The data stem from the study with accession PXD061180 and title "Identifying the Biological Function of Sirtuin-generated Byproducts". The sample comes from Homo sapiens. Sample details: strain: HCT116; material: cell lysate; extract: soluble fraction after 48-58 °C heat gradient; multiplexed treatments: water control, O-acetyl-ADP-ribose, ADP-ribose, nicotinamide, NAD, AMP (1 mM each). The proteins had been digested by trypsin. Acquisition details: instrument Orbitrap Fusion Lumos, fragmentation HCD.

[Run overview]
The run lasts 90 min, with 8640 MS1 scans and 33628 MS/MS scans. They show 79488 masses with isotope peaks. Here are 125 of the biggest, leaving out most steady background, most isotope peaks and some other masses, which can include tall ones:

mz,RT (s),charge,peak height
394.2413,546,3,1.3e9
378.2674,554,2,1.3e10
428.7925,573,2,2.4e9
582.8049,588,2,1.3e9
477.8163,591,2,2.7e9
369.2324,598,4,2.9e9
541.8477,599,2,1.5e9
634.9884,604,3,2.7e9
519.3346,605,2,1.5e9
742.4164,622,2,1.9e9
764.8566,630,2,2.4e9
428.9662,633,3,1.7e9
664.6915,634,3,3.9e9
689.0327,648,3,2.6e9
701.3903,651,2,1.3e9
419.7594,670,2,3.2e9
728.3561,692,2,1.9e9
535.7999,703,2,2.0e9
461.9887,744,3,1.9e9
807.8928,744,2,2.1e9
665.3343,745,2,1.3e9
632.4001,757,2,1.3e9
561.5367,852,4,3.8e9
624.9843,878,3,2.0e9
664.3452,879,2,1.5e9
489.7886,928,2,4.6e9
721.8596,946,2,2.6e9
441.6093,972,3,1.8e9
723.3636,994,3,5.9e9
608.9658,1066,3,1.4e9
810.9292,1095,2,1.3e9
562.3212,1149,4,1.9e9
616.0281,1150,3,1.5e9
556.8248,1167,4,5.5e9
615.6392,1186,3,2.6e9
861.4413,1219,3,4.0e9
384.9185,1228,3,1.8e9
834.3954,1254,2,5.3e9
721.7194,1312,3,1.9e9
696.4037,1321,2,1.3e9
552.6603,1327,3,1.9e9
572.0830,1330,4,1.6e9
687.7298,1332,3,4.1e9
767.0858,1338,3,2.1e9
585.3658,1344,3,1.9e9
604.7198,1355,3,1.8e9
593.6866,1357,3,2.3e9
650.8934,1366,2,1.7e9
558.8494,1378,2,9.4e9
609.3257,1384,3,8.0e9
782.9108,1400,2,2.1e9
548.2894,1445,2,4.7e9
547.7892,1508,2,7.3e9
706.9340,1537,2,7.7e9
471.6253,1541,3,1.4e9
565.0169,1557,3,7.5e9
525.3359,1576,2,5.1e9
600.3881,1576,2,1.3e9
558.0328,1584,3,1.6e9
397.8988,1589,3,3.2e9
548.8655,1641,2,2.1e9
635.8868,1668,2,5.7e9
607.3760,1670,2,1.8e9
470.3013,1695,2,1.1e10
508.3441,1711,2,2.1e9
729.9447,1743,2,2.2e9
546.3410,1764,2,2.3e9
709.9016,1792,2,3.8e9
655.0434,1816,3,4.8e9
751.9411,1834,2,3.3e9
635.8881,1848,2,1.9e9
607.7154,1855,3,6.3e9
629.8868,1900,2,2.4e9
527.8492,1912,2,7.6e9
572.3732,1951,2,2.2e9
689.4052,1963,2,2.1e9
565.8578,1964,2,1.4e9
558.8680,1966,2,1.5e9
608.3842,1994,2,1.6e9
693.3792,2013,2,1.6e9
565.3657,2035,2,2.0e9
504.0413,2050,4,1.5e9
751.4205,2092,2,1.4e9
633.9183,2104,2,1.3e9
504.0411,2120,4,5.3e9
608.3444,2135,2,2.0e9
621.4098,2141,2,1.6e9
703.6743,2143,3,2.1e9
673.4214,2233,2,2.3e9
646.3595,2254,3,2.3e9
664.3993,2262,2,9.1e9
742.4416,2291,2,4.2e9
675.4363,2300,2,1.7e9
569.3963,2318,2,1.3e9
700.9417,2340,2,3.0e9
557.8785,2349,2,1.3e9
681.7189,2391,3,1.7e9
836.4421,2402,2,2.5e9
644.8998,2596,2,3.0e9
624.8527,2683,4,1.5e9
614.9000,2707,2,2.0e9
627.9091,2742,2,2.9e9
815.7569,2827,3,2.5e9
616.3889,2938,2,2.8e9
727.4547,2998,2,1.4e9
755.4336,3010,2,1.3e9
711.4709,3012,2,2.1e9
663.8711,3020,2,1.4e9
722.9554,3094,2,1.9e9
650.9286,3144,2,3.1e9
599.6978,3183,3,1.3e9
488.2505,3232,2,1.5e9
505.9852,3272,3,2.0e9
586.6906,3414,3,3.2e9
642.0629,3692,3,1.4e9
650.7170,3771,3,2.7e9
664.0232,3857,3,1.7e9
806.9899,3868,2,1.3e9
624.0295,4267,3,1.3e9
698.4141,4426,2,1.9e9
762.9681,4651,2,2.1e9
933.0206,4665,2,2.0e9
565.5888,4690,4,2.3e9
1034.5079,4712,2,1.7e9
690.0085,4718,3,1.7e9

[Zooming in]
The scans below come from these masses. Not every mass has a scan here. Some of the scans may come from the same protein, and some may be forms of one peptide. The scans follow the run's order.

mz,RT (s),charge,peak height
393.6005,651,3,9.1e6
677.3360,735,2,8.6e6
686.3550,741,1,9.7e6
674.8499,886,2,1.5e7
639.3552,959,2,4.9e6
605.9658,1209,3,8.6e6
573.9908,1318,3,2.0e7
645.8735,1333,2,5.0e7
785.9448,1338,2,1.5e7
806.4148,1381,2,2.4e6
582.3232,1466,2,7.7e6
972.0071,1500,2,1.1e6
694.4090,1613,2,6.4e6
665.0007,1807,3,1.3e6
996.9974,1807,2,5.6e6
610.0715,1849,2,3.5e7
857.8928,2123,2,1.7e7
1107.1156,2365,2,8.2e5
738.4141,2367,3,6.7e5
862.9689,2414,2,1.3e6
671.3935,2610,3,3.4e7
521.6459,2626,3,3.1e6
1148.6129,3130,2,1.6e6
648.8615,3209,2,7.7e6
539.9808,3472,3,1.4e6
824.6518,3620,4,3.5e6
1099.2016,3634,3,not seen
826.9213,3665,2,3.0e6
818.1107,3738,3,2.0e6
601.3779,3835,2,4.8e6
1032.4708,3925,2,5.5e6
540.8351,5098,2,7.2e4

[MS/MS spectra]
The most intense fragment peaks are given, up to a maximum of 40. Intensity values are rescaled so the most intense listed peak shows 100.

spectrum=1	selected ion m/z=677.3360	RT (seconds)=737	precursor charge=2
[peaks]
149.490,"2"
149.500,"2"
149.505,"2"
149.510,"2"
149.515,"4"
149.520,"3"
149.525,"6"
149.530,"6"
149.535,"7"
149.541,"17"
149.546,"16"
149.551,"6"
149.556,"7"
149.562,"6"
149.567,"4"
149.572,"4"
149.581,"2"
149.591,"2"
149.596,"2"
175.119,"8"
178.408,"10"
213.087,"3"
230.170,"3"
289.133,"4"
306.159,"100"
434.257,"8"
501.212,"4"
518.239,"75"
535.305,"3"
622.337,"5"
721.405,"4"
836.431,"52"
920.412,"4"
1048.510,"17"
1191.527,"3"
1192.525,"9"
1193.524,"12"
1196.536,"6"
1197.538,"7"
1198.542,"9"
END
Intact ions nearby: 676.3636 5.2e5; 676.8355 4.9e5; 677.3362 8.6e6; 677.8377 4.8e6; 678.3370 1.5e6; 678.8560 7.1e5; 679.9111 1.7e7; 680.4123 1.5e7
Peak identities: 175.12 = y1 +R | 306.16 = y2 +M | 518.24 = y4 +PD | 920.41 = y8 | 434.26 = b1 +[+304.2071]-E | 535.31 = b2 +T | 622.34 = b3 +S | 721.41 = b4 +V | 836.43 = b5 +D | 1048.51 = b7 +PD | 289.13 = y2-NH3 | 501.21 = y4-NH3 | 213.09 = int. DP
Leading candidate: [+304.2071]-ETSVDPDMR
Estimated confidence: very strong

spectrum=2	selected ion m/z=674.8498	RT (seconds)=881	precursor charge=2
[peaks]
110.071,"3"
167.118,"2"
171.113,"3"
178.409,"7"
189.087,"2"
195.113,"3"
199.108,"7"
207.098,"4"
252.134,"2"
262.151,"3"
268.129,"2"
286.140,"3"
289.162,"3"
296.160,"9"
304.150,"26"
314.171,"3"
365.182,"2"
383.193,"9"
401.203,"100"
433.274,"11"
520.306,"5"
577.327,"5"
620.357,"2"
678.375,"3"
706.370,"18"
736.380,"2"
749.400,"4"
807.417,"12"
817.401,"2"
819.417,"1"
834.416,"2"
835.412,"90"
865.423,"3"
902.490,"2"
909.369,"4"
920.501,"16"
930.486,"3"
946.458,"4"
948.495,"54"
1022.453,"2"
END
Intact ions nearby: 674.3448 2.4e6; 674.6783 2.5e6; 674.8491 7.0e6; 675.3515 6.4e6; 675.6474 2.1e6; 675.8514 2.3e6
Peak identities: 207.10 = y2 +TS | 304.15 = y3 +P | 401.20 = y4 +P | 433.27 = b1 +[+304.2071]-Q | 520.31 = b2 +S | 577.33 = b3 +G | 706.37 = b4 +E | 835.41 = b5 +E | 948.50 = b6 +L | 189.09 = y2-H2O | 286.14 = y3-H2O | 383.19 = y4-H2O | 817.40 = b5-H2O | 930.49 = b6-H2O | 678.38 = a4 | 807.42 = a5 | 920.50 = a6 | 167.12 = int. PP-CO | 171.11 = int. PT-CO | 195.11 = int. PP | 199.11 = int. PT | 296.16 = int. PPT
Leading candidate: [+304.2071]-QSGEELPPTS
Estimated confidence: very strong

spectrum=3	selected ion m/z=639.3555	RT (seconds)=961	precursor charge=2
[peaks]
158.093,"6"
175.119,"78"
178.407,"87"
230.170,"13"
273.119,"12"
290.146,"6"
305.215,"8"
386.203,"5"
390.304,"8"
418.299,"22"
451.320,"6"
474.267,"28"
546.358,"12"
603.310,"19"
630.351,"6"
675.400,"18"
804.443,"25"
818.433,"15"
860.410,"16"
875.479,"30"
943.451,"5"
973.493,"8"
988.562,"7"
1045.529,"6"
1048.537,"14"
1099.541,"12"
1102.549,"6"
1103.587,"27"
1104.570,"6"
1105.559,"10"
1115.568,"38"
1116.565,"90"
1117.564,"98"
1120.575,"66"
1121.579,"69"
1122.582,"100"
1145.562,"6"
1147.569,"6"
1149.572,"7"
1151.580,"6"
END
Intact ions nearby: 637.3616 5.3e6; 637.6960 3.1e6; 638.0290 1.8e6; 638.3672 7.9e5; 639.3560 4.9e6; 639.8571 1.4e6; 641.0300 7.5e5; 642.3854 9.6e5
Peak identities: 175.12 = y1 +R | 290.15 = y2 +D | 474.27 = y4 +AI | 603.31 = y5 +E | 860.41 = y7 +QE | 418.30 = b1 +[+304.2071]-L | 546.36 = b2 +Q | 675.40 = b3 +E | 804.44 = b4 +E | 875.48 = b5 +A | 988.56 = b6 +I | 1103.59 = b7 +D | 158.09 = y1-NH3 | 273.12 = y2-NH3 | 386.20 = y3-NH3 | 390.30 = a1 | 630.35 = p-H2O²⁺ | 305.22 = whole tag
Leading candidate: [+304.2071]-LQEEAIDR
Estimated confidence: very strong

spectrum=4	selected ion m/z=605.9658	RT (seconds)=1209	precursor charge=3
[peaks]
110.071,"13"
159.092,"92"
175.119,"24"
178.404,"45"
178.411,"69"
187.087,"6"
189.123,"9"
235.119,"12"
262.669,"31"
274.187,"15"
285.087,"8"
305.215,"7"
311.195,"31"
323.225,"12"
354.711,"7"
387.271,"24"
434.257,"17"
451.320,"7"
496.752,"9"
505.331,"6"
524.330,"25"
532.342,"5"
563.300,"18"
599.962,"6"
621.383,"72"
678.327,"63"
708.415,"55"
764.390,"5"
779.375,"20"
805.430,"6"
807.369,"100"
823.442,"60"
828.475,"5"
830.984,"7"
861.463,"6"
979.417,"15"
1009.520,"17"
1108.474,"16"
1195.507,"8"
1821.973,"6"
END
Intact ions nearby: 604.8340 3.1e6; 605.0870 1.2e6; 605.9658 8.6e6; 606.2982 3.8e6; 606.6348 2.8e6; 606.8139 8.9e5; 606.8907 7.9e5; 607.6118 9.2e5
Peak identities: 175.12 = y1 +R | 274.19 = y2 +V | 387.27 = y3 +I | 524.33 = y4 +H | 262.67 = y4²⁺ | 621.38 = y5 +P | 311.20 = y5²⁺ | 708.42 = y6 +S | 354.71 = y6²⁺ | 823.44 = y7 +D | 1009.52 = y8 +W | 434.26 = b1 +[+304.2071]-E | 563.30 = b2 +E | 678.33 = b3 +D | 807.37 = b4 +E | 1108.47 = b6 +WD | 1195.51 = b7 +S | 805.43 = y7-H2O | 496.75 = y8-NH3²⁺ | 779.38 = a4 | 599.96 = p-H2O³⁺ | 235.12 = int. PH | 110.07 = H immonium | 159.09 = W immonium | 305.22 = whole tag
Leading candidate: [+304.2071]-EEDEWDSPHIVR
Estimated confidence: very strong

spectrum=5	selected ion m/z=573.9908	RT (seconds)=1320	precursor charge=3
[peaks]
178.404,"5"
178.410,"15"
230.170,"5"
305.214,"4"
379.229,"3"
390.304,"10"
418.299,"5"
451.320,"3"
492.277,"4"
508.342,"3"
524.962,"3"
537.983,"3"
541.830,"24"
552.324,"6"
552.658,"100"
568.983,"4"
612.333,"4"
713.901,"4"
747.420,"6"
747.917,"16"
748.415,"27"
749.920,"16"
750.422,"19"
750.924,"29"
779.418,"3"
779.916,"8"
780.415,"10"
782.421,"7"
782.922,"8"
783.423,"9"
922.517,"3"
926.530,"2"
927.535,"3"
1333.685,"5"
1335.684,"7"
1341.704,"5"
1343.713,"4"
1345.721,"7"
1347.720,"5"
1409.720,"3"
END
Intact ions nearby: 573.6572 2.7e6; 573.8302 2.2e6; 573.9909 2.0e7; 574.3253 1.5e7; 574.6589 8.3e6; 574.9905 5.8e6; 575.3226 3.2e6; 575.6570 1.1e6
Peak identities: 451.32 = y1 +K[+304.2071] | 508.34 = y2 +G | 492.28 = y6²⁺ | 418.30 = b1 +[+304.2071]-I | 390.30 = a1 | 552.66 = p-CH4SO³⁺ | 305.21 = whole tag
Leading candidate: [+304.2071]-IM[+15.9949]ATPEQVGK[+304.2071] plus a sodium ion in place of a proton (+21.982 Da), site not determined
Estimated confidence: weak

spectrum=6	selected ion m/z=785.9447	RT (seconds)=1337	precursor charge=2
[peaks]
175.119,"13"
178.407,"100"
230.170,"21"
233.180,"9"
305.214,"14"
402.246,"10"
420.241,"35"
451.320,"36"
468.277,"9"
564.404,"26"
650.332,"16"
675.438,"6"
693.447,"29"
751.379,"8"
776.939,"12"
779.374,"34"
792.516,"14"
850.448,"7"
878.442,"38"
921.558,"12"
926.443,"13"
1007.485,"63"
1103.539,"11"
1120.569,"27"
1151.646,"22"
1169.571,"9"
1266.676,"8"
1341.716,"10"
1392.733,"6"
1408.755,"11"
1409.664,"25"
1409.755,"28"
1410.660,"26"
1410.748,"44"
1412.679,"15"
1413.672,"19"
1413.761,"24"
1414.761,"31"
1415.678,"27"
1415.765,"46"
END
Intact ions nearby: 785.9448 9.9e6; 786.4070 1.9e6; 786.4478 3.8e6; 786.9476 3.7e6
Peak identities: 451.32 = y1 +K[+304.2071] | 564.40 = y2 +L | 693.45 = y3 +E | 792.52 = y4 +V | 921.56 = y5 +E | 1151.65 = y7 +TE | 420.24 = b1 +[+304.2071]-D | 650.33 = b3 +TE | 779.37 = b4 +E | 878.44 = b5 +V | 1007.49 = b6 +E | 1120.57 = b7 +L | 675.44 = y3-H2O | 751.38 = a4 | 850.45 = a5 | 776.94 = p-H2O²⁺ | 305.21 = whole tag
Leading candidate: [+304.2071]-DTEEVELK[+304.2071]
Estimated confidence: very strong

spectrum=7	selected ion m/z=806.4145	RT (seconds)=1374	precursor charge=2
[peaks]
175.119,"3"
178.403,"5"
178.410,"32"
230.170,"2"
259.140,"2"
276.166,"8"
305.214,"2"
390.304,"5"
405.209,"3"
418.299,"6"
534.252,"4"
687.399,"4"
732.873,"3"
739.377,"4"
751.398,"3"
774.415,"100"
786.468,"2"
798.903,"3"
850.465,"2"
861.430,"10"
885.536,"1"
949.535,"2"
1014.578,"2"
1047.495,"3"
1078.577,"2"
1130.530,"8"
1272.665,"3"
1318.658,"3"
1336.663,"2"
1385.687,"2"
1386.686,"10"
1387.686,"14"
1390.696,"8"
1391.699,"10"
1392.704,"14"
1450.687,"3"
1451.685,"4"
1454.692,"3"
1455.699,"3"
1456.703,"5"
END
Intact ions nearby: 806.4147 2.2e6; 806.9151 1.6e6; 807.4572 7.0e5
Peak identities: 175.12 = y1 +R | 276.17 = y2 +T | 405.21 = y3 +E | 534.25 = y4 +E | 861.43 = y7 +VVE | 1047.50 = y9 +AD | 418.30 = b1 +[+304.2071]-L | 751.40 = b4 +M[+15.9949]AD | 850.47 = b5 +V | 949.54 = b6 +V | 1078.58 = b7 +E | 1336.66 = b9 +EE | 259.14 = y2-NH3 | 1130.53 = y10-CH4SO | 687.40 = b4-CH4SO | 786.47 = b5-CH4SO | 885.54 = b6-CH4SO | 1014.58 = b7-CH4SO | 1272.67 = b9-CH4SO | 1318.66 = b9-H2O | 390.30 = a1 | 774.42 = p-CH4SO²⁺ | 305.21 = whole tag
Leading candidate: [+304.2071]-LM[+15.9949]ADVVEEETR
Estimated confidence: very strong

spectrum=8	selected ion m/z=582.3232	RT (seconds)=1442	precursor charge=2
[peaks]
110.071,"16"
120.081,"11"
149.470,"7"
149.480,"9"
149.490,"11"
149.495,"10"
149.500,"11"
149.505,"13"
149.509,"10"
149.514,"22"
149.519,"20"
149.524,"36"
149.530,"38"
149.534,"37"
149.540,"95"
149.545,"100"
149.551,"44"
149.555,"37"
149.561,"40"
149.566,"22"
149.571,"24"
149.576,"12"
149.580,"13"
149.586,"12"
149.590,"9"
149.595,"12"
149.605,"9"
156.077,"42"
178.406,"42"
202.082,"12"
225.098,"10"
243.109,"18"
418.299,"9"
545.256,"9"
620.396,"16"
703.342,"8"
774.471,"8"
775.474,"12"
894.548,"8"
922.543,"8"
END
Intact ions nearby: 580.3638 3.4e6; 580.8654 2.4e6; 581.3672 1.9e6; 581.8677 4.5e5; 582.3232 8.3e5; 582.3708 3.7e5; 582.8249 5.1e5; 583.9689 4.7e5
Peak identities: 156.08 = y1 +H | 243.11 = y2 +S | 418.30 = b1 +[+304.2071]-L | 620.40 = b3 +TT | 774.47 = b5 +PG | 225.10 = y2-H2O | 110.07 = H immonium | 120.08 = F immonium
Leading candidate: [+304.2071]-LTTPGFSH
Estimated confidence: moderate

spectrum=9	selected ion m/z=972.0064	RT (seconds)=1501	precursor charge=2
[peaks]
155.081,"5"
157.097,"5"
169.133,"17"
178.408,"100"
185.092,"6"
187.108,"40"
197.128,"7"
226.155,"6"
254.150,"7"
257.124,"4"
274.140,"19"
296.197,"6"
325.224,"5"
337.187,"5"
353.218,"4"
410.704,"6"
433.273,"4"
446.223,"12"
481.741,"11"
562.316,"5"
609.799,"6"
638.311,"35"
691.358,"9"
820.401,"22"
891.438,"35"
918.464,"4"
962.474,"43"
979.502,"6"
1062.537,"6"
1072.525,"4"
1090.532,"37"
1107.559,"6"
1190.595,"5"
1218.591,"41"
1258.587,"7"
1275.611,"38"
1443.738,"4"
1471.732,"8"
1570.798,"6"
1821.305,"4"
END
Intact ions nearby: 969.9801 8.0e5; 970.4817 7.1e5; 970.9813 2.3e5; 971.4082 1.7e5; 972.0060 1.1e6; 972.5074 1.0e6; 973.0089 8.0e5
Peak identities: 187.11 = y2 +PA | 274.14 = y3 +S | 433.27 = b1 +[+304.2071]-Q | 562.32 = b2 +E | 691.36 = b3 +E | 820.40 = b4 +E | 891.44 = b5 +A | 962.47 = b6 +A | 1090.53 = b7 +Q | 1218.59 = b8 +Q | 1275.61 = b9 +G | 1471.73 = b11 +PV | 1570.80 = b12 +V | 1072.53 = b7-H2O | 1258.59 = b9-NH3 | 1062.54 = a7 | 1190.60 = a8 | 1443.74 = a11 | 155.08 = int. GP | 157.10 = int. SP-CO | 169.13 = int. PV-CO | 185.09 = int. SP | 197.13 = int. PV | 254.15 = int. GPV | 257.12 = int. QQ | 296.20 = int. PVV | 353.22 = int. GPVV
Leading candidate: [+304.2071]-QEEEAAQQGPVVVSPA
Estimated confidence: very strong

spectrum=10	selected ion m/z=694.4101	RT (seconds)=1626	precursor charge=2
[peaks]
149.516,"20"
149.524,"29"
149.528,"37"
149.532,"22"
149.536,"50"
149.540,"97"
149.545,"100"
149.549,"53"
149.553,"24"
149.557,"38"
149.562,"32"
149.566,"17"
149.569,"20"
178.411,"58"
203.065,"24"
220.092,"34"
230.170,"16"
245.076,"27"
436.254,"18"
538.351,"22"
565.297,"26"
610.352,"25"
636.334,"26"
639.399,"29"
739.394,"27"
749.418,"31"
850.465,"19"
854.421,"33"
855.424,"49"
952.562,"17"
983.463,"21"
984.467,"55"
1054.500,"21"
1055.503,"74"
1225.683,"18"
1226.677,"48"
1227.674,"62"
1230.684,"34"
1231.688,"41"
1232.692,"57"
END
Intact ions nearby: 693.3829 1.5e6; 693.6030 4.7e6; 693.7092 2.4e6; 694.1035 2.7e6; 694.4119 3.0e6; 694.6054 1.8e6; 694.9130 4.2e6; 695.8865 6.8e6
Peak identities: 538.35 = y2 +SK[+304.2071] | 639.40 = y3 +T | 952.56 = y6 +EAL | 436.25 = b1 +[+304.2071]-M | 565.30 = b2 +E | 636.33 = b3 +A | 749.42 = b4 +L | 850.47 = b5 +T
Leading candidate: [+304.2071]-MEALTSK[+304.2071]
Estimated confidence: strong

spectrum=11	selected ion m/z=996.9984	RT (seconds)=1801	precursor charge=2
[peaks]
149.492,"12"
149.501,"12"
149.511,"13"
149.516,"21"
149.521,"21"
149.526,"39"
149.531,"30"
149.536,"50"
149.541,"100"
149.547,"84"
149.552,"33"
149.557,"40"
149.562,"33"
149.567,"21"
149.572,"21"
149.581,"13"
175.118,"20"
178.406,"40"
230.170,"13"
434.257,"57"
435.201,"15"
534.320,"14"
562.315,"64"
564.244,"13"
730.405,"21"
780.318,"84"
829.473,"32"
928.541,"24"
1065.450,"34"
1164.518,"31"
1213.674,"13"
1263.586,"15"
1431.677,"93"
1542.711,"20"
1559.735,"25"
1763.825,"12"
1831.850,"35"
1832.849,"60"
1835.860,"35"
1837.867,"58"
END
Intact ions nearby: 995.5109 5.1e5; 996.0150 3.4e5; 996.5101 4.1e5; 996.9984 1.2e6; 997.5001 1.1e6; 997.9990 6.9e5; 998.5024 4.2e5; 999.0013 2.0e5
Peak identities: 175.12 = y1 +R | 435.20 = y3 +ME | 564.24 = y4 +E | 780.32 = y6 +SE | 1065.45 = y9 +GLD | 1164.52 = y10 +V | 1263.59 = y11 +V | 1431.68 = y13 +PA | 1559.74 = y14 +Q | 434.26 = b1 +[+304.2071]-E | 562.32 = b2 +Q | 730.41 = b4 +PA | 829.47 = b5 +V | 928.54 = b6 +V | 1213.67 = b9 +GLD | 1542.71 = y14-NH3 | 534.32 = a2
Leading candidate: [+304.2071]-EQPAVVGLDSEEMER
Estimated confidence: very strong

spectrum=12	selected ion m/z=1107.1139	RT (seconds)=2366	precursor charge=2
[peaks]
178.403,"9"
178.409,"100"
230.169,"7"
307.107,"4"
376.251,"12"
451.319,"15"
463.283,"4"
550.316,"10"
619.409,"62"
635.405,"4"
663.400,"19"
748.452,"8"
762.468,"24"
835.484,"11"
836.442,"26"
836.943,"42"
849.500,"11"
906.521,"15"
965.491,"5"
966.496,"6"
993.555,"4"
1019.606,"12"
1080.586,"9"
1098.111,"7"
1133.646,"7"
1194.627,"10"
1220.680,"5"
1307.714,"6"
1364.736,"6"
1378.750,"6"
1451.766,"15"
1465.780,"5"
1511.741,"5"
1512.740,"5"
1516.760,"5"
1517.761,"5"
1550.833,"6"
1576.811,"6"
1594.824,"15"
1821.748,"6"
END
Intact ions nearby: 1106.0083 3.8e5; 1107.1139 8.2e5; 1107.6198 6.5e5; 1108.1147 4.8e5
Peak identities: 451.32 = y1 +K[+304.2071] | 619.41 = y3 +PA | 748.45 = y4 +E | 835.48 = y5 +S | 993.56 = y7 +SA | 1080.59 = y8 +S | 1194.63 = y9 +N | 1364.74 = y11 +GL | 1451.77 = y12 +S | 1550.83 = y13 +V | 376.25 = b1 +[+304.2071]-A | 463.28 = b2 +S | 550.32 = b3 +S | 663.40 = b4 +L | 762.47 = b5 +V | 849.50 = b6 +S | 906.52 = b7 +G | 1019.61 = b8 +L | 1133.65 = b9 +N | 1220.68 = b10 +S | 1307.71 = b11 +S | 1378.75 = b12 +A | 1465.78 = b13 +S | 1594.82 = b14 +E | 1576.81 = b14-H2O | 635.41 = a4 | 1098.11 = p-H2O²⁺
Leading candidate: [+304.2071]-ASSLVSGLNSSASEPAK[+304.2071]
Estimated confidence: very strong

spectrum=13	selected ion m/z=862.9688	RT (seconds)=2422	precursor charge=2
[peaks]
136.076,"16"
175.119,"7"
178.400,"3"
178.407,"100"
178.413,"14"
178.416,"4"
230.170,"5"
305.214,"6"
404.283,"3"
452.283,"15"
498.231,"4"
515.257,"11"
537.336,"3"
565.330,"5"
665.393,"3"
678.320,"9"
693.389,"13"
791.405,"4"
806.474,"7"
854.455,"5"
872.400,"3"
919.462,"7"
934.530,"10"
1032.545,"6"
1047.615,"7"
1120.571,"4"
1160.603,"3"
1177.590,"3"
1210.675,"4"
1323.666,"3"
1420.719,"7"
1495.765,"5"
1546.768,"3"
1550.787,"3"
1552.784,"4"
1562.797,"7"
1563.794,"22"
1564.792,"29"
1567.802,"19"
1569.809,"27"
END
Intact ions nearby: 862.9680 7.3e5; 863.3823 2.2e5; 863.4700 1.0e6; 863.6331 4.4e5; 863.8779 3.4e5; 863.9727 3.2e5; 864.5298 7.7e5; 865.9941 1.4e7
Peak identities: 175.12 = y1 +R | 515.26 = y4 +PNE | 678.32 = y5 +Y | 791.41 = y6 +I | 919.46 = y7 +Q | 1032.55 = y8 +L | 1160.60 = y9 +Q | 1323.67 = y10 +Y | 565.33 = b2 +[+304.2071]-PY | 693.39 = b3 +Q | 806.47 = b4 +L | 934.53 = b5 +Q | 1047.62 = b6 +I | 1210.68 = b7 +Y | 498.23 = y4-NH3 | 537.34 = a2 | 665.39 = a3 | 854.46 = p-NH3²⁺ | 136.08 = Y immonium | 305.21 = whole tag
Leading candidate: [+304.2071]-PYQLQIYPNER
Estimated confidence: very strong

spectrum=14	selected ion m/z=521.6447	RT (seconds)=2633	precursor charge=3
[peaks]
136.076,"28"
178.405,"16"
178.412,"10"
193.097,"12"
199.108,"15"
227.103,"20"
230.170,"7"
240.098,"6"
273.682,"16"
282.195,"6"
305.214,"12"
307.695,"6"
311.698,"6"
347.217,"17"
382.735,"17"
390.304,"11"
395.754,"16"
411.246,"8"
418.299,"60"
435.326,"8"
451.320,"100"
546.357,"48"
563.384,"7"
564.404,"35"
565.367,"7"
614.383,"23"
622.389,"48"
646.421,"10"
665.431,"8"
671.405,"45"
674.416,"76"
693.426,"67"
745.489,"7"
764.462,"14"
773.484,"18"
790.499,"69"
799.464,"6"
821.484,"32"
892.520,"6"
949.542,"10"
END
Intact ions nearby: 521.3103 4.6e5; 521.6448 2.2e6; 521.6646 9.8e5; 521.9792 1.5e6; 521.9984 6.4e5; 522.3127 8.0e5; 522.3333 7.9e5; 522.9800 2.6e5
Peak identities: 451.32 = y1 +K[+304.2071] | 614.38 = y2 +Y | 307.70 = y2²⁺ | 671.41 = y3 +G | 799.46 = y5 +GA | 418.30 = b1 +[+304.2071]-I | 565.37 = b2 +F | 622.39 = b3 +G | 693.43 = b4 +A | 764.46 = b5 +A | 821.48 = b6 +G | 892.52 = b7 +A | 949.54 = b8 +G | 390.30 = a1 | 665.43 = a4 | 136.08 = Y immonium | 305.21 = whole tag
Leading candidate: [+304.2071]-IFGAAGAGYK[+304.2071]
Estimated confidence: very strong

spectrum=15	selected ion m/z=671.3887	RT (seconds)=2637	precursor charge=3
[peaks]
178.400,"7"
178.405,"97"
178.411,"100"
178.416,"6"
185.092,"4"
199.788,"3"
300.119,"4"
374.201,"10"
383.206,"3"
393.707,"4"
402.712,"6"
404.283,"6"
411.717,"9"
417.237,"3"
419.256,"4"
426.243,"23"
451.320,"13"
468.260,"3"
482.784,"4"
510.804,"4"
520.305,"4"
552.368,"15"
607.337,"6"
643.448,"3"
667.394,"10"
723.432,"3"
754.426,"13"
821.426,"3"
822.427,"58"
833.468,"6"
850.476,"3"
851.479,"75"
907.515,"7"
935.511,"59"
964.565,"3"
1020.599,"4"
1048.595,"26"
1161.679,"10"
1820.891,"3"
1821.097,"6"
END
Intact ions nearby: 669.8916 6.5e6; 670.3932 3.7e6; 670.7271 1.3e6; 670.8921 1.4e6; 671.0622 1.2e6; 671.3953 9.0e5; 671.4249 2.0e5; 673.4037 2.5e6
Peak identities: 451.32 = y1 +K[+304.2071] | 552.37 = y2 +T | 667.39 = y3 +D | 754.43 = y4 +S | 851.48 = y5 +P | 426.24 = y5²⁺ | 964.57 = y6 +L | 482.78 = y6²⁺ | 419.26 = b1 +[+304.2071]-N | 520.31 = b2 +T | 607.34 = b3 +S | 822.43 = b6 +TGG | 935.51 = b7 +L | 1048.60 = b8 +L | 1161.68 = b9 +L | 833.47 = y5-H2O | 417.24 = y5-H2O²⁺ | 907.52 = a7 | 1020.60 = a8 | 185.09 = int. PS | 300.12 = int. PSD
Leading candidate: [+304.2071]-NTSTGGLLLPSDTK[+304.2071]
Estimated confidence: very strong

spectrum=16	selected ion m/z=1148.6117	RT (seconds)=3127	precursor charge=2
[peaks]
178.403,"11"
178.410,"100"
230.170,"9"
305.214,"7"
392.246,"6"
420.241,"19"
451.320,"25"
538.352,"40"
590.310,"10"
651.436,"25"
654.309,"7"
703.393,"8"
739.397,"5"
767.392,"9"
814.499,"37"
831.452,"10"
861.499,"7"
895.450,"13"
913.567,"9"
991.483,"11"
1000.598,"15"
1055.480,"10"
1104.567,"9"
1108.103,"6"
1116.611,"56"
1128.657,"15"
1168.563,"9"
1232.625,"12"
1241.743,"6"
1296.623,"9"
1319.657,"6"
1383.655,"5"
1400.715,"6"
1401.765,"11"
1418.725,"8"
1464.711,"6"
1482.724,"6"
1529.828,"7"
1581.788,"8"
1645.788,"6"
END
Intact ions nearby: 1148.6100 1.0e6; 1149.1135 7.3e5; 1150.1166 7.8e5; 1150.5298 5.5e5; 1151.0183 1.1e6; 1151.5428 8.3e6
Peak identities: 451.32 = y1 +K[+304.2071] | 538.35 = y2 +S | 651.44 = y3 +I | 814.50 = y4 +Y | 913.57 = y5 +V | 1000.60 = y6 +S | 1128.66 = y7 +Q | 1241.74 = y8 +I | 1401.77 = y9 +C[+57.0215] | 1529.83 = y10 +Q | 420.24 = b1 +[+304.2071]-D | 654.31 = b3 +M[+15.9949]S | 767.39 = b4 +I | 895.45 = b5 +Q | 1055.48 = b6 +C[+57.0215] | 1168.56 = b7 +I | 1296.62 = b8 +Q | 1383.66 = b9 +S | 1482.72 = b10 +V | 1645.79 = b11 +Y | 590.31 = b3-CH4SO | 703.39 = b4-CH4SO | 831.45 = b5-CH4SO | 991.48 = b6-CH4SO | 1104.57 = b7-CH4SO | 1232.63 = b8-CH4SO | 1319.66 = b9-CH4SO | 1418.73 = b10-CH4SO | 1464.71 = b10-H2O | 1581.79 = b11-CH4SO | 392.25 = a1 | 739.40 = a4 | 1116.61 = p-CH4SO²⁺ | 305.21 = whole tag
Leading candidate: [+304.2071]-DM[+15.9949]SIQC[+57.0215]IQSVYISK[+304.2071]
Estimated confidence: very strong

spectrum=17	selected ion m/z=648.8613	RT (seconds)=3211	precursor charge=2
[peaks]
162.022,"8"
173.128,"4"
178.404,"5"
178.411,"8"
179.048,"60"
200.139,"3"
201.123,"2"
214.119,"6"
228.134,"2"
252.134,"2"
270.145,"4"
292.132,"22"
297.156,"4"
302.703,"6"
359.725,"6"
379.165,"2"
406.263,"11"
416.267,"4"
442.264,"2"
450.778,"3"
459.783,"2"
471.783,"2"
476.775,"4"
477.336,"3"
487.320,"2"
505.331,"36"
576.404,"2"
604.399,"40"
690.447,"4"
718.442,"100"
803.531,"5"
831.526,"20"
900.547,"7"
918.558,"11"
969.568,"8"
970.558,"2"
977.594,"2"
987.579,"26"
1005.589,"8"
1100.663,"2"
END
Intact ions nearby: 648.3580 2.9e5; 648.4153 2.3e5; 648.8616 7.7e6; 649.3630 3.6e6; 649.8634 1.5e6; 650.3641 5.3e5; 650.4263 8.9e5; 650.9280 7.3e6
Peak identities: 179.05 = y1 +C[+57.0215] | 292.13 = y2 +L | 379.17 = y3 +S | 406.26 = b1 +[+304.2071]-T | 505.33 = b2 +V | 604.40 = b3 +V | 718.44 = b4 +N | 831.53 = b5 +I | 918.56 = b6 +S | 1005.59 = b7 +S | 487.32 = b2-H2O | 900.55 = b6-H2O | 987.58 = b7-H2O | 1100.66 = b8-H2O | 477.34 = a2 | 576.40 = a3 | 690.45 = a4 | 803.53 = a5 | 977.59 = a7 | 173.13 = int. IS-CO | 200.14 = int. NI-CO | 201.12 = int. IS | 214.12 = int. VN | 228.13 = int. NI
Leading candidate: [+304.2071]-TVVNISSLC[+57.0215]
Estimated confidence: very strong

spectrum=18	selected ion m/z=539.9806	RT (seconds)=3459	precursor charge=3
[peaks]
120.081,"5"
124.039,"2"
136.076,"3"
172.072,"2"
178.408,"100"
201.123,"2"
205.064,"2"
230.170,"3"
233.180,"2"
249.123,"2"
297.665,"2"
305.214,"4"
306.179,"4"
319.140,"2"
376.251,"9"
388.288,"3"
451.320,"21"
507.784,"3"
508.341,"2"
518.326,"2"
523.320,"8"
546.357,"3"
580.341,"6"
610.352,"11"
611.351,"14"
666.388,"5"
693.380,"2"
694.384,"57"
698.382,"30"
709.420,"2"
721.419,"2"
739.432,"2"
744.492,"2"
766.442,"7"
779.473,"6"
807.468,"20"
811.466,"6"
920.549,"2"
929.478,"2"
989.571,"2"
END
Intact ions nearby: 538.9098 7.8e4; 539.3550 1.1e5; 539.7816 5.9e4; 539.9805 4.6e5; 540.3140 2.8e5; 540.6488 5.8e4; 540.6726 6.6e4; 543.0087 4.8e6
Peak identities: 451.32 = y1 +K[+304.2071] | 611.35 = y2 +C[+57.0215] | 306.18 = y2²⁺ | 698.38 = y3 +S | 811.47 = y4 +L | 376.25 = b1 +[+304.2071]-A | 523.32 = b2 +F | 580.34 = b3 +G | 694.38 = b4 +N | 807.47 = b5 +I | 920.55 = b6 +L | 297.67 = y2-NH3²⁺ | 989.57 = b7-H2O | 666.39 = a4 | 779.47 = a5 | 172.07 = int. GN | 201.12 = int. LS | 319.14 = int. FGN | 120.08 = F immonium | 305.21 = whole tag
Leading candidate: [+304.2071]-AFGNILSC[+57.0215]K[+304.2071]
Estimated confidence: very strong

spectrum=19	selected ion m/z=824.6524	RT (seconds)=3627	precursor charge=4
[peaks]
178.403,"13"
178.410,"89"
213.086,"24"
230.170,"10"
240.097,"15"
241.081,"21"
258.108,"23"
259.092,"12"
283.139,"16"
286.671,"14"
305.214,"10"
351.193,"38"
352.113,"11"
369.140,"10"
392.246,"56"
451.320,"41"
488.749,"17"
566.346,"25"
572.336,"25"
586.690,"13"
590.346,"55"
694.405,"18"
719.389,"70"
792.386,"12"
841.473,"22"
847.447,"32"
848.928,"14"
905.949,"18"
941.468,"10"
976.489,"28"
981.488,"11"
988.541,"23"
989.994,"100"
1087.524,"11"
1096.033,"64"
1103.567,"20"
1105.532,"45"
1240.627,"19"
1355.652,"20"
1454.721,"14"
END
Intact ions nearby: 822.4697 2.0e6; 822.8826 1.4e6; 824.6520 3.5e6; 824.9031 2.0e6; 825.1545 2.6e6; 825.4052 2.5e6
Peak identities: 451.32 = y1 +K[+304.2071] | 566.35 = y2 +D | 694.41 = y3 +Q | 841.47 = y4 +F | 988.54 = y5 +F | 1103.57 = y6 +D | 1240.63 = y7 +H | 1355.65 = y8 +D | 1454.72 = y9 +V | 792.39 = y10²⁺ +E | 848.93 = y11²⁺ +L | 905.95 = y12²⁺ +N | 941.47 = y13²⁺ +A | 989.99 = y14²⁺ +P | 1096.03 = y16²⁺ +PD | 392.25 = b1 +[+304.2071]-S | 590.35 = b3 +PT | 719.39 = b4 +E | 847.45 = b5 +Q | 976.49 = b6 +E | 1105.53 = b7 +E | 981.49 = y14-NH3²⁺ | 572.34 = b3-H2O | 1087.52 = b7-H2O | 213.09 = int. PD | 240.10 = int. EQ-H2O | 241.08 = int. EE-H2O | 258.11 = int. EQ | 259.09 = int. EE | 283.14 = int. PAN | 305.21 = whole tag
Leading candidate: [+304.2071]-SPTEQEEPDPANLEVDHDFFQDK[+304.2071]
Estimated confidence: very strong

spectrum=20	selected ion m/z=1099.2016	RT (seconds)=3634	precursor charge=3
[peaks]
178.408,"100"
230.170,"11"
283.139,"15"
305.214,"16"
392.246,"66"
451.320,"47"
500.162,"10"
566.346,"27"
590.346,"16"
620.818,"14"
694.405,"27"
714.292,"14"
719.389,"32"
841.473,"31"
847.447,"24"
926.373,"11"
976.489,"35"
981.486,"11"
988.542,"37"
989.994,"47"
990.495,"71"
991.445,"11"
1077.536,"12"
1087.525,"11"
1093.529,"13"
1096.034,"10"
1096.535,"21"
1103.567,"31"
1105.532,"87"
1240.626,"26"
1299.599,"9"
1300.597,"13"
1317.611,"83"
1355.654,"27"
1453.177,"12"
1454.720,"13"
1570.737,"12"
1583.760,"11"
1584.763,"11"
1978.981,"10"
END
The same neutral mass as scan 19, at another charge and at about the same time. Shared peaks include that scan's y4, y5, y6, y7, y8, y9, y14²⁺ and y16²⁺.
Peak identities: 451.32 = y1 +K[+304.2071] | 566.35 = y2 +D | 694.41 = y3 +Q | 841.47 = y4 +F | 988.54 = y5 +F | 1103.57 = y6 +D | 1240.63 = y7 +H | 620.82 = y7²⁺ | 1355.65 = y8 +D | 1454.72 = y9 +V | 1583.76 = y10 +E | 1978.98 = y14 | 989.99 = y14²⁺ | 1096.03 = y16²⁺ +PD | 392.25 = b1 +[+304.2071]-S | 590.35 = b3 +PT | 719.39 = b4 +E | 847.45 = b5 +Q | 976.49 = b6 +E | 1105.53 = b7 +E | 1317.61 = b9 +PD | 981.49 = y14-NH3²⁺ | 1087.53 = b7-H2O | 1299.60 = b9-H2O | 1300.60 = b9-NH3 | 1077.54 = a7 | 1093.53 = p-NH3³⁺ | 283.14 = int. PAN | 714.29 = int. PTEQEE | 305.21 = whole tag | 990.50 = y14²⁺ iso1 | 1096.54 = y16²⁺ iso1 | 1584.76 = y10 iso1
Leading candidate: [+304.2071]-SPTEQEEPDPANLEVDHDFFQDK[+304.2071]
Estimated confidence: very strong

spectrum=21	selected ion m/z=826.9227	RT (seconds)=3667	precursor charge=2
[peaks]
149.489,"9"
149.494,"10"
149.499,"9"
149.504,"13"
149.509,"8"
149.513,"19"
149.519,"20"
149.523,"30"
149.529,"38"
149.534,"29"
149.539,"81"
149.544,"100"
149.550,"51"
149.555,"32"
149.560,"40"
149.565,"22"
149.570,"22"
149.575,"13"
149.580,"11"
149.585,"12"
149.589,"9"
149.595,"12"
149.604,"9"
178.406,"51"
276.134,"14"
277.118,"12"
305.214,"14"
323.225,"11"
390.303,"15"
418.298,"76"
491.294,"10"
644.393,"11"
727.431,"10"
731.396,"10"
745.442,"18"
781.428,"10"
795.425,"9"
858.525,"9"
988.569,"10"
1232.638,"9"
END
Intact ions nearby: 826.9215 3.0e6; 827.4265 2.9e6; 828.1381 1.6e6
Peak identities: 418.30 = b1 +[+304.2071]-I | 644.39 = b3 +PE | 745.44 = b4 +T | 858.53 = b5 +L | 276.13 = y2-H2O | 277.12 = y2-NH3 | 727.43 = b4-H2O | 390.30 = a1 | 305.21 = whole tag
Leading candidate: [+304.2071]-IPETLEEDQQF
Estimated confidence: moderate

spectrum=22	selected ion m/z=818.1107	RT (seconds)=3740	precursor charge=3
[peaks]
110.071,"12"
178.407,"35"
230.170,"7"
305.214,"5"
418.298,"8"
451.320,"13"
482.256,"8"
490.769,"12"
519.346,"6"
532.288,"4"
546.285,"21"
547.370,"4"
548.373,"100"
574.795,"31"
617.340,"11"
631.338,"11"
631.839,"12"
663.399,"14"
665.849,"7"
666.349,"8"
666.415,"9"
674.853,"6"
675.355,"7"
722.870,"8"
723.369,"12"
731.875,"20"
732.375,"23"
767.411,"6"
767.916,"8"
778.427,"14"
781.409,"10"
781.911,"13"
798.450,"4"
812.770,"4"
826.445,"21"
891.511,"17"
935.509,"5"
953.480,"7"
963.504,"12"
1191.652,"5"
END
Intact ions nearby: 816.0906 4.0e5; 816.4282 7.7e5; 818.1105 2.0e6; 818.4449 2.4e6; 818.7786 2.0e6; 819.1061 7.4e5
Peak identities: 451.32 = y1 +K[+304.2071] | 548.37 = y2 +P | 663.40 = y3 +D | 778.43 = y4 +D | 891.51 = y5 +L | 1191.65 = y8 +SNV | 418.30 = b1 +[+304.2071]-L | 519.35 = b2 +T | 666.42 = b3 +F | 826.45 = b4 +C[+57.0215] | 963.50 = b5 +H | 482.26 = b5²⁺ | 546.29 = b6²⁺ +Q | 574.80 = b7²⁺ +G | 631.34 = b8²⁺ +L | 674.85 = b9²⁺ +S | 731.88 = b10²⁺ +N | 781.41 = b11²⁺ +V | 665.85 = b9-H2O²⁺ | 722.87 = b10-H2O²⁺ | 723.37 = b10-NH3²⁺ | 798.45 = a4 | 935.51 = a5 | 110.07 = H immonium | 305.21 = whole tag | 631.84 = b8²⁺ iso1 | 666.35 = b9-H2O²⁺ iso1 | 675.36 = b9²⁺ iso1 | 732.38 = b10²⁺ iso1 | 781.91 = b11²⁺ iso1
Leading candidate: [+304.2071]-LTFC[+57.0215]HQGLSNVLDDPK[+304.2071]
Estimated confidence: very strong

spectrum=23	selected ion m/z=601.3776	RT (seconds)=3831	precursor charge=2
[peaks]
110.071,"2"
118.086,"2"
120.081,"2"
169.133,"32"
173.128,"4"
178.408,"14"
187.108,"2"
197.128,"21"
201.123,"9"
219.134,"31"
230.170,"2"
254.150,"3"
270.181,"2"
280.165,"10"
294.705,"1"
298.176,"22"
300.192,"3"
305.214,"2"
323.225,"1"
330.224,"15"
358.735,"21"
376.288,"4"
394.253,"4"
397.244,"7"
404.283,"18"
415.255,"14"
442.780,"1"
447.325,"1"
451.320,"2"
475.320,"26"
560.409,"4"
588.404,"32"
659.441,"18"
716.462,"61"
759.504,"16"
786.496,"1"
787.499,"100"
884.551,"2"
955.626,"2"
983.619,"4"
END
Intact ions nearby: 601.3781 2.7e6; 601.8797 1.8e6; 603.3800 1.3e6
Peak identities: 118.09 = y1 +V | 219.13 = y2 +T | 415.26 = y4 +PV | 404.28 = b1 +[+304.2071]-V | 475.32 = b2 +A | 588.40 = b3 +I | 659.44 = b4 +A | 716.46 = b5 +G | 787.50 = b6 +A | 884.55 = b7 +P | 983.62 = b8 +V | 201.12 = y2-H2O | 300.19 = y3-H2O | 397.24 = y4-H2O | 376.29 = a1 | 447.33 = a2 | 560.41 = a3 | 759.50 = a6 | 955.63 = a8 | 169.13 = int. PV-CO | 197.13 = int. PV | 280.17 = int. PVT-H2O | 298.18 = int. PVT | 305.21 = whole tag
Leading candidate: [+304.2071]-VAIAGAPVTV
Estimated confidence: very strong

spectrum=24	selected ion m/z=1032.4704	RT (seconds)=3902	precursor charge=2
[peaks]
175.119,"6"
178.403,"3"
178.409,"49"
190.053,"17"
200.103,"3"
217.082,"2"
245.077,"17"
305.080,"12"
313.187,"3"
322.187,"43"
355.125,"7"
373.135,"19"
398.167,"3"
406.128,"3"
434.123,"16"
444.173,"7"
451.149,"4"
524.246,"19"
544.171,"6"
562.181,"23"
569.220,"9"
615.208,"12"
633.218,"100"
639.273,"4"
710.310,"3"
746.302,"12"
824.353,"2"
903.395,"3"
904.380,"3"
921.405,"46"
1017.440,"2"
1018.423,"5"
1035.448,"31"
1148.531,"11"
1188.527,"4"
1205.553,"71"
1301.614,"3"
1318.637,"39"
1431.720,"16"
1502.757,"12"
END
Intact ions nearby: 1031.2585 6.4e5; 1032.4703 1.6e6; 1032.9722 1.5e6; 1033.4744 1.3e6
Peak identities: 175.12 = y1 +R | 322.19 = y2 +F | 524.25 = y4 +SD | 639.27 = y5 +D | 710.31 = y6 +A | 824.35 = y7 +N | 921.41 = y8 +P | 1035.45 = y9 +N | 1148.53 = y10 +L | 1205.55 = y11 +G | 1318.64 = y12 +L | 1431.72 = y13 +L | 1502.76 = y14 +A | 190.05 = b1 +[+42.0106]-M[+15.9949] | 305.08 = b2 +D | 434.12 = b3 +E | 562.18 = b4 +Q | 633.22 = b5 +A | 746.30 = b6 +L | 903.40 = y8-H2O | 904.38 = y8-NH3 | 1017.44 = y9-H2O | 1018.42 = y9-NH3 | 1188.53 = y11-NH3 | 1301.61 = y12-NH3 | 544.17 = b4-H2O | 569.22 = b5-CH4SO | 615.21 = b5-H2O | 406.13 = a3 | 200.10 = int. QA | 217.08 = int. DE-CO | 245.08 = int. DE | 313.19 = int. QAL | 355.13 = int. DEQ-H2O | 373.14 = int. DEQ | 398.17 = int. PNAD | 444.17 = int. DEQA
Leading candidate: [+42.0106]-M[+15.9949]DEQALLGLNPNADSDFR
Estimated confidence: very strong

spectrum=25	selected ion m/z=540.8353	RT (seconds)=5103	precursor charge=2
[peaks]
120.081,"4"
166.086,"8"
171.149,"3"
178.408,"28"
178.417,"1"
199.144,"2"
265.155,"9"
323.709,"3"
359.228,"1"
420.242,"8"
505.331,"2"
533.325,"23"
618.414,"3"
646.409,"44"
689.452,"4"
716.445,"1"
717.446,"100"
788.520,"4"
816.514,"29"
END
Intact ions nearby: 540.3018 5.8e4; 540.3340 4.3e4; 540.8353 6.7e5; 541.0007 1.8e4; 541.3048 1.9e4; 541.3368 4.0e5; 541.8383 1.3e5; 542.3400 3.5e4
Peak identities: 166.09 = y1 +F | 265.16 = y2 +V | 420.24 = b1 +[+304.2071]-D | 533.33 = b2 +L | 646.41 = b3 +L | 717.45 = b4 +A | 816.51 = b5 +V | 505.33 = a2 | 618.41 = a3 | 689.45 = a4 | 788.52 = a5 | 171.15 = int. VV-CO | 199.14 = int. VV | 120.08 = F immonium
Leading candidate: [+304.2071]-DLLAVVF
Estimated confidence: very strong

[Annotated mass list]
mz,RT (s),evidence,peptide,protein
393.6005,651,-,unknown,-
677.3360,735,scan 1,[+304.2071]-ETSVDPDMR,SPR
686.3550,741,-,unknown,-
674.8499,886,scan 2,[+304.2071]-QSGEELPPTS,SPAG7
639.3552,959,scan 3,[+304.2071]-LQEEAIDR,SNX12
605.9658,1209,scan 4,[+304.2071]-EEDEWDSPHIVR,P4HA2
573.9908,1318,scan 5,[+304.2071]-IM[+15.9949]ATPEQVGK[+304.2071] with a sodium ion in place of a proton (+21.982 Da) (unlocalised) (only a guess),"XRCC6, if the peptide is right"
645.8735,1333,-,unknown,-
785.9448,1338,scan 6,[+304.2071]-DTEEVELK[+304.2071],SEC63
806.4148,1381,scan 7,[+304.2071]-LM[+15.9949]ADVVEEETR,DCP1A
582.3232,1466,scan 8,[+304.2071]-LTTPGFSH (uncertain),"DPP9, if the peptide is right"
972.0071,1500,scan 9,[+304.2071]-QEEEAAQQGPVVVSPA,SPAG7
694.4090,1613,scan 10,[+304.2071]-MEALTSK[+304.2071],P4HA2
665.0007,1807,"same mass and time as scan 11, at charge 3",[+304.2071]-EQPAVVGLDSEEMER,DCP1A
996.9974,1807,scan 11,[+304.2071]-EQPAVVGLDSEEMER,DCP1A
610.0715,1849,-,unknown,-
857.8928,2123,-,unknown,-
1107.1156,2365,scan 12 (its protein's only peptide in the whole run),[+304.2071]-ASSLVSGLNSSASEPAK[+304.2071],METTL3 (rests on one peptide)
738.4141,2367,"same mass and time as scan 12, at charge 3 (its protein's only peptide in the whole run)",[+304.2071]-ASSLVSGLNSSASEPAK[+304.2071],METTL3 (rests on one peptide)
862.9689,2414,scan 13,[+304.2071]-PYQLQIYPNER,DPP9
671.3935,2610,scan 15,[+304.2071]-NTSTGGLLLPSDTK[+304.2071],XRCC6
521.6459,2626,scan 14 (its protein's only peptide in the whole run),[+304.2071]-IFGAAGAGYK[+304.2071],INPP1 (rests on one peptide)
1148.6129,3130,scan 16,[+304.2071]-DM[+15.9949]SIQC[+57.0215]IQSVYISK[+304.2071],XRCC6
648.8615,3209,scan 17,[+304.2071]-TVVNISSLC[+57.0215],SPR
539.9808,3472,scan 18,[+304.2071]-AFGNILSC[+57.0215]K[+304.2071],PABPC1 (or a close relative)
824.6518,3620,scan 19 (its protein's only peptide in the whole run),[+304.2071]-SPTEQEEPDPANLEVDHDFFQDK[+304.2071],FOXRED1 (rests on one peptide)
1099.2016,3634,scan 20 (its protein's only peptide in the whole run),[+304.2071]-SPTEQEEPDPANLEVDHDFFQDK[+304.2071],FOXRED1 (rests on one peptide)
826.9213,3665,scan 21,[+304.2071]-IPETLEEDQQF (uncertain),"SEC63, if the peptide is right"
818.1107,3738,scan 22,[+304.2071]-LTFC[+57.0215]HQGLSNVLDDPK[+304.2071],DPP9
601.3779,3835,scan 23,[+304.2071]-VAIAGAPVTV,DPP9
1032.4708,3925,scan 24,[+42.0106]-M[+15.9949]DEQALLGLNPNADSDFR,XPOT
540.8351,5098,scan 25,[+304.2071]-DLLAVVF,XRCC6

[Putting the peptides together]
- Scans 1 and 17: 2 peptides of Sepiapterin reductase (SPR, P35270). These scans cover residues 151-159 and 211-219 of its 261 residues.
- Scans 2 and 9: 2 peptides of Sperm-associated antigen 7 (SPAG7, O75391). These scans cover residues 145-160 and 218-227 of its 227 residues.
- Scans 4 and 10: 2 peptides of Prolyl 4-hydroxylase subunit alpha-2 (P4HA2, O15460). These scans cover residues 65-71 and 329-340 of its 535 residues.
- Scans 7 and 11: 2 peptides of mRNA-decapping enzyme 1A (DCP1A, Q9NPI6). These scans cover residues 121-131 and 230-244 of its 582 residues.
- Scans 13, 22 and 23: 3 peptides of Dipeptidyl peptidase 9 (DPP9, Q86TI2). These scans cover residues 222-237, 749-758 and 829-839 of its 863 residues. Scan 8 may belong here too.
- Scans 15, 16 and 25: 3 peptides of X-ray repair cross-complementing protein 6 (XRCC6, P12956). These scans cover residues 61-74, 81-87 and 304-317 of its 609 residues. Scan 5 may belong here too.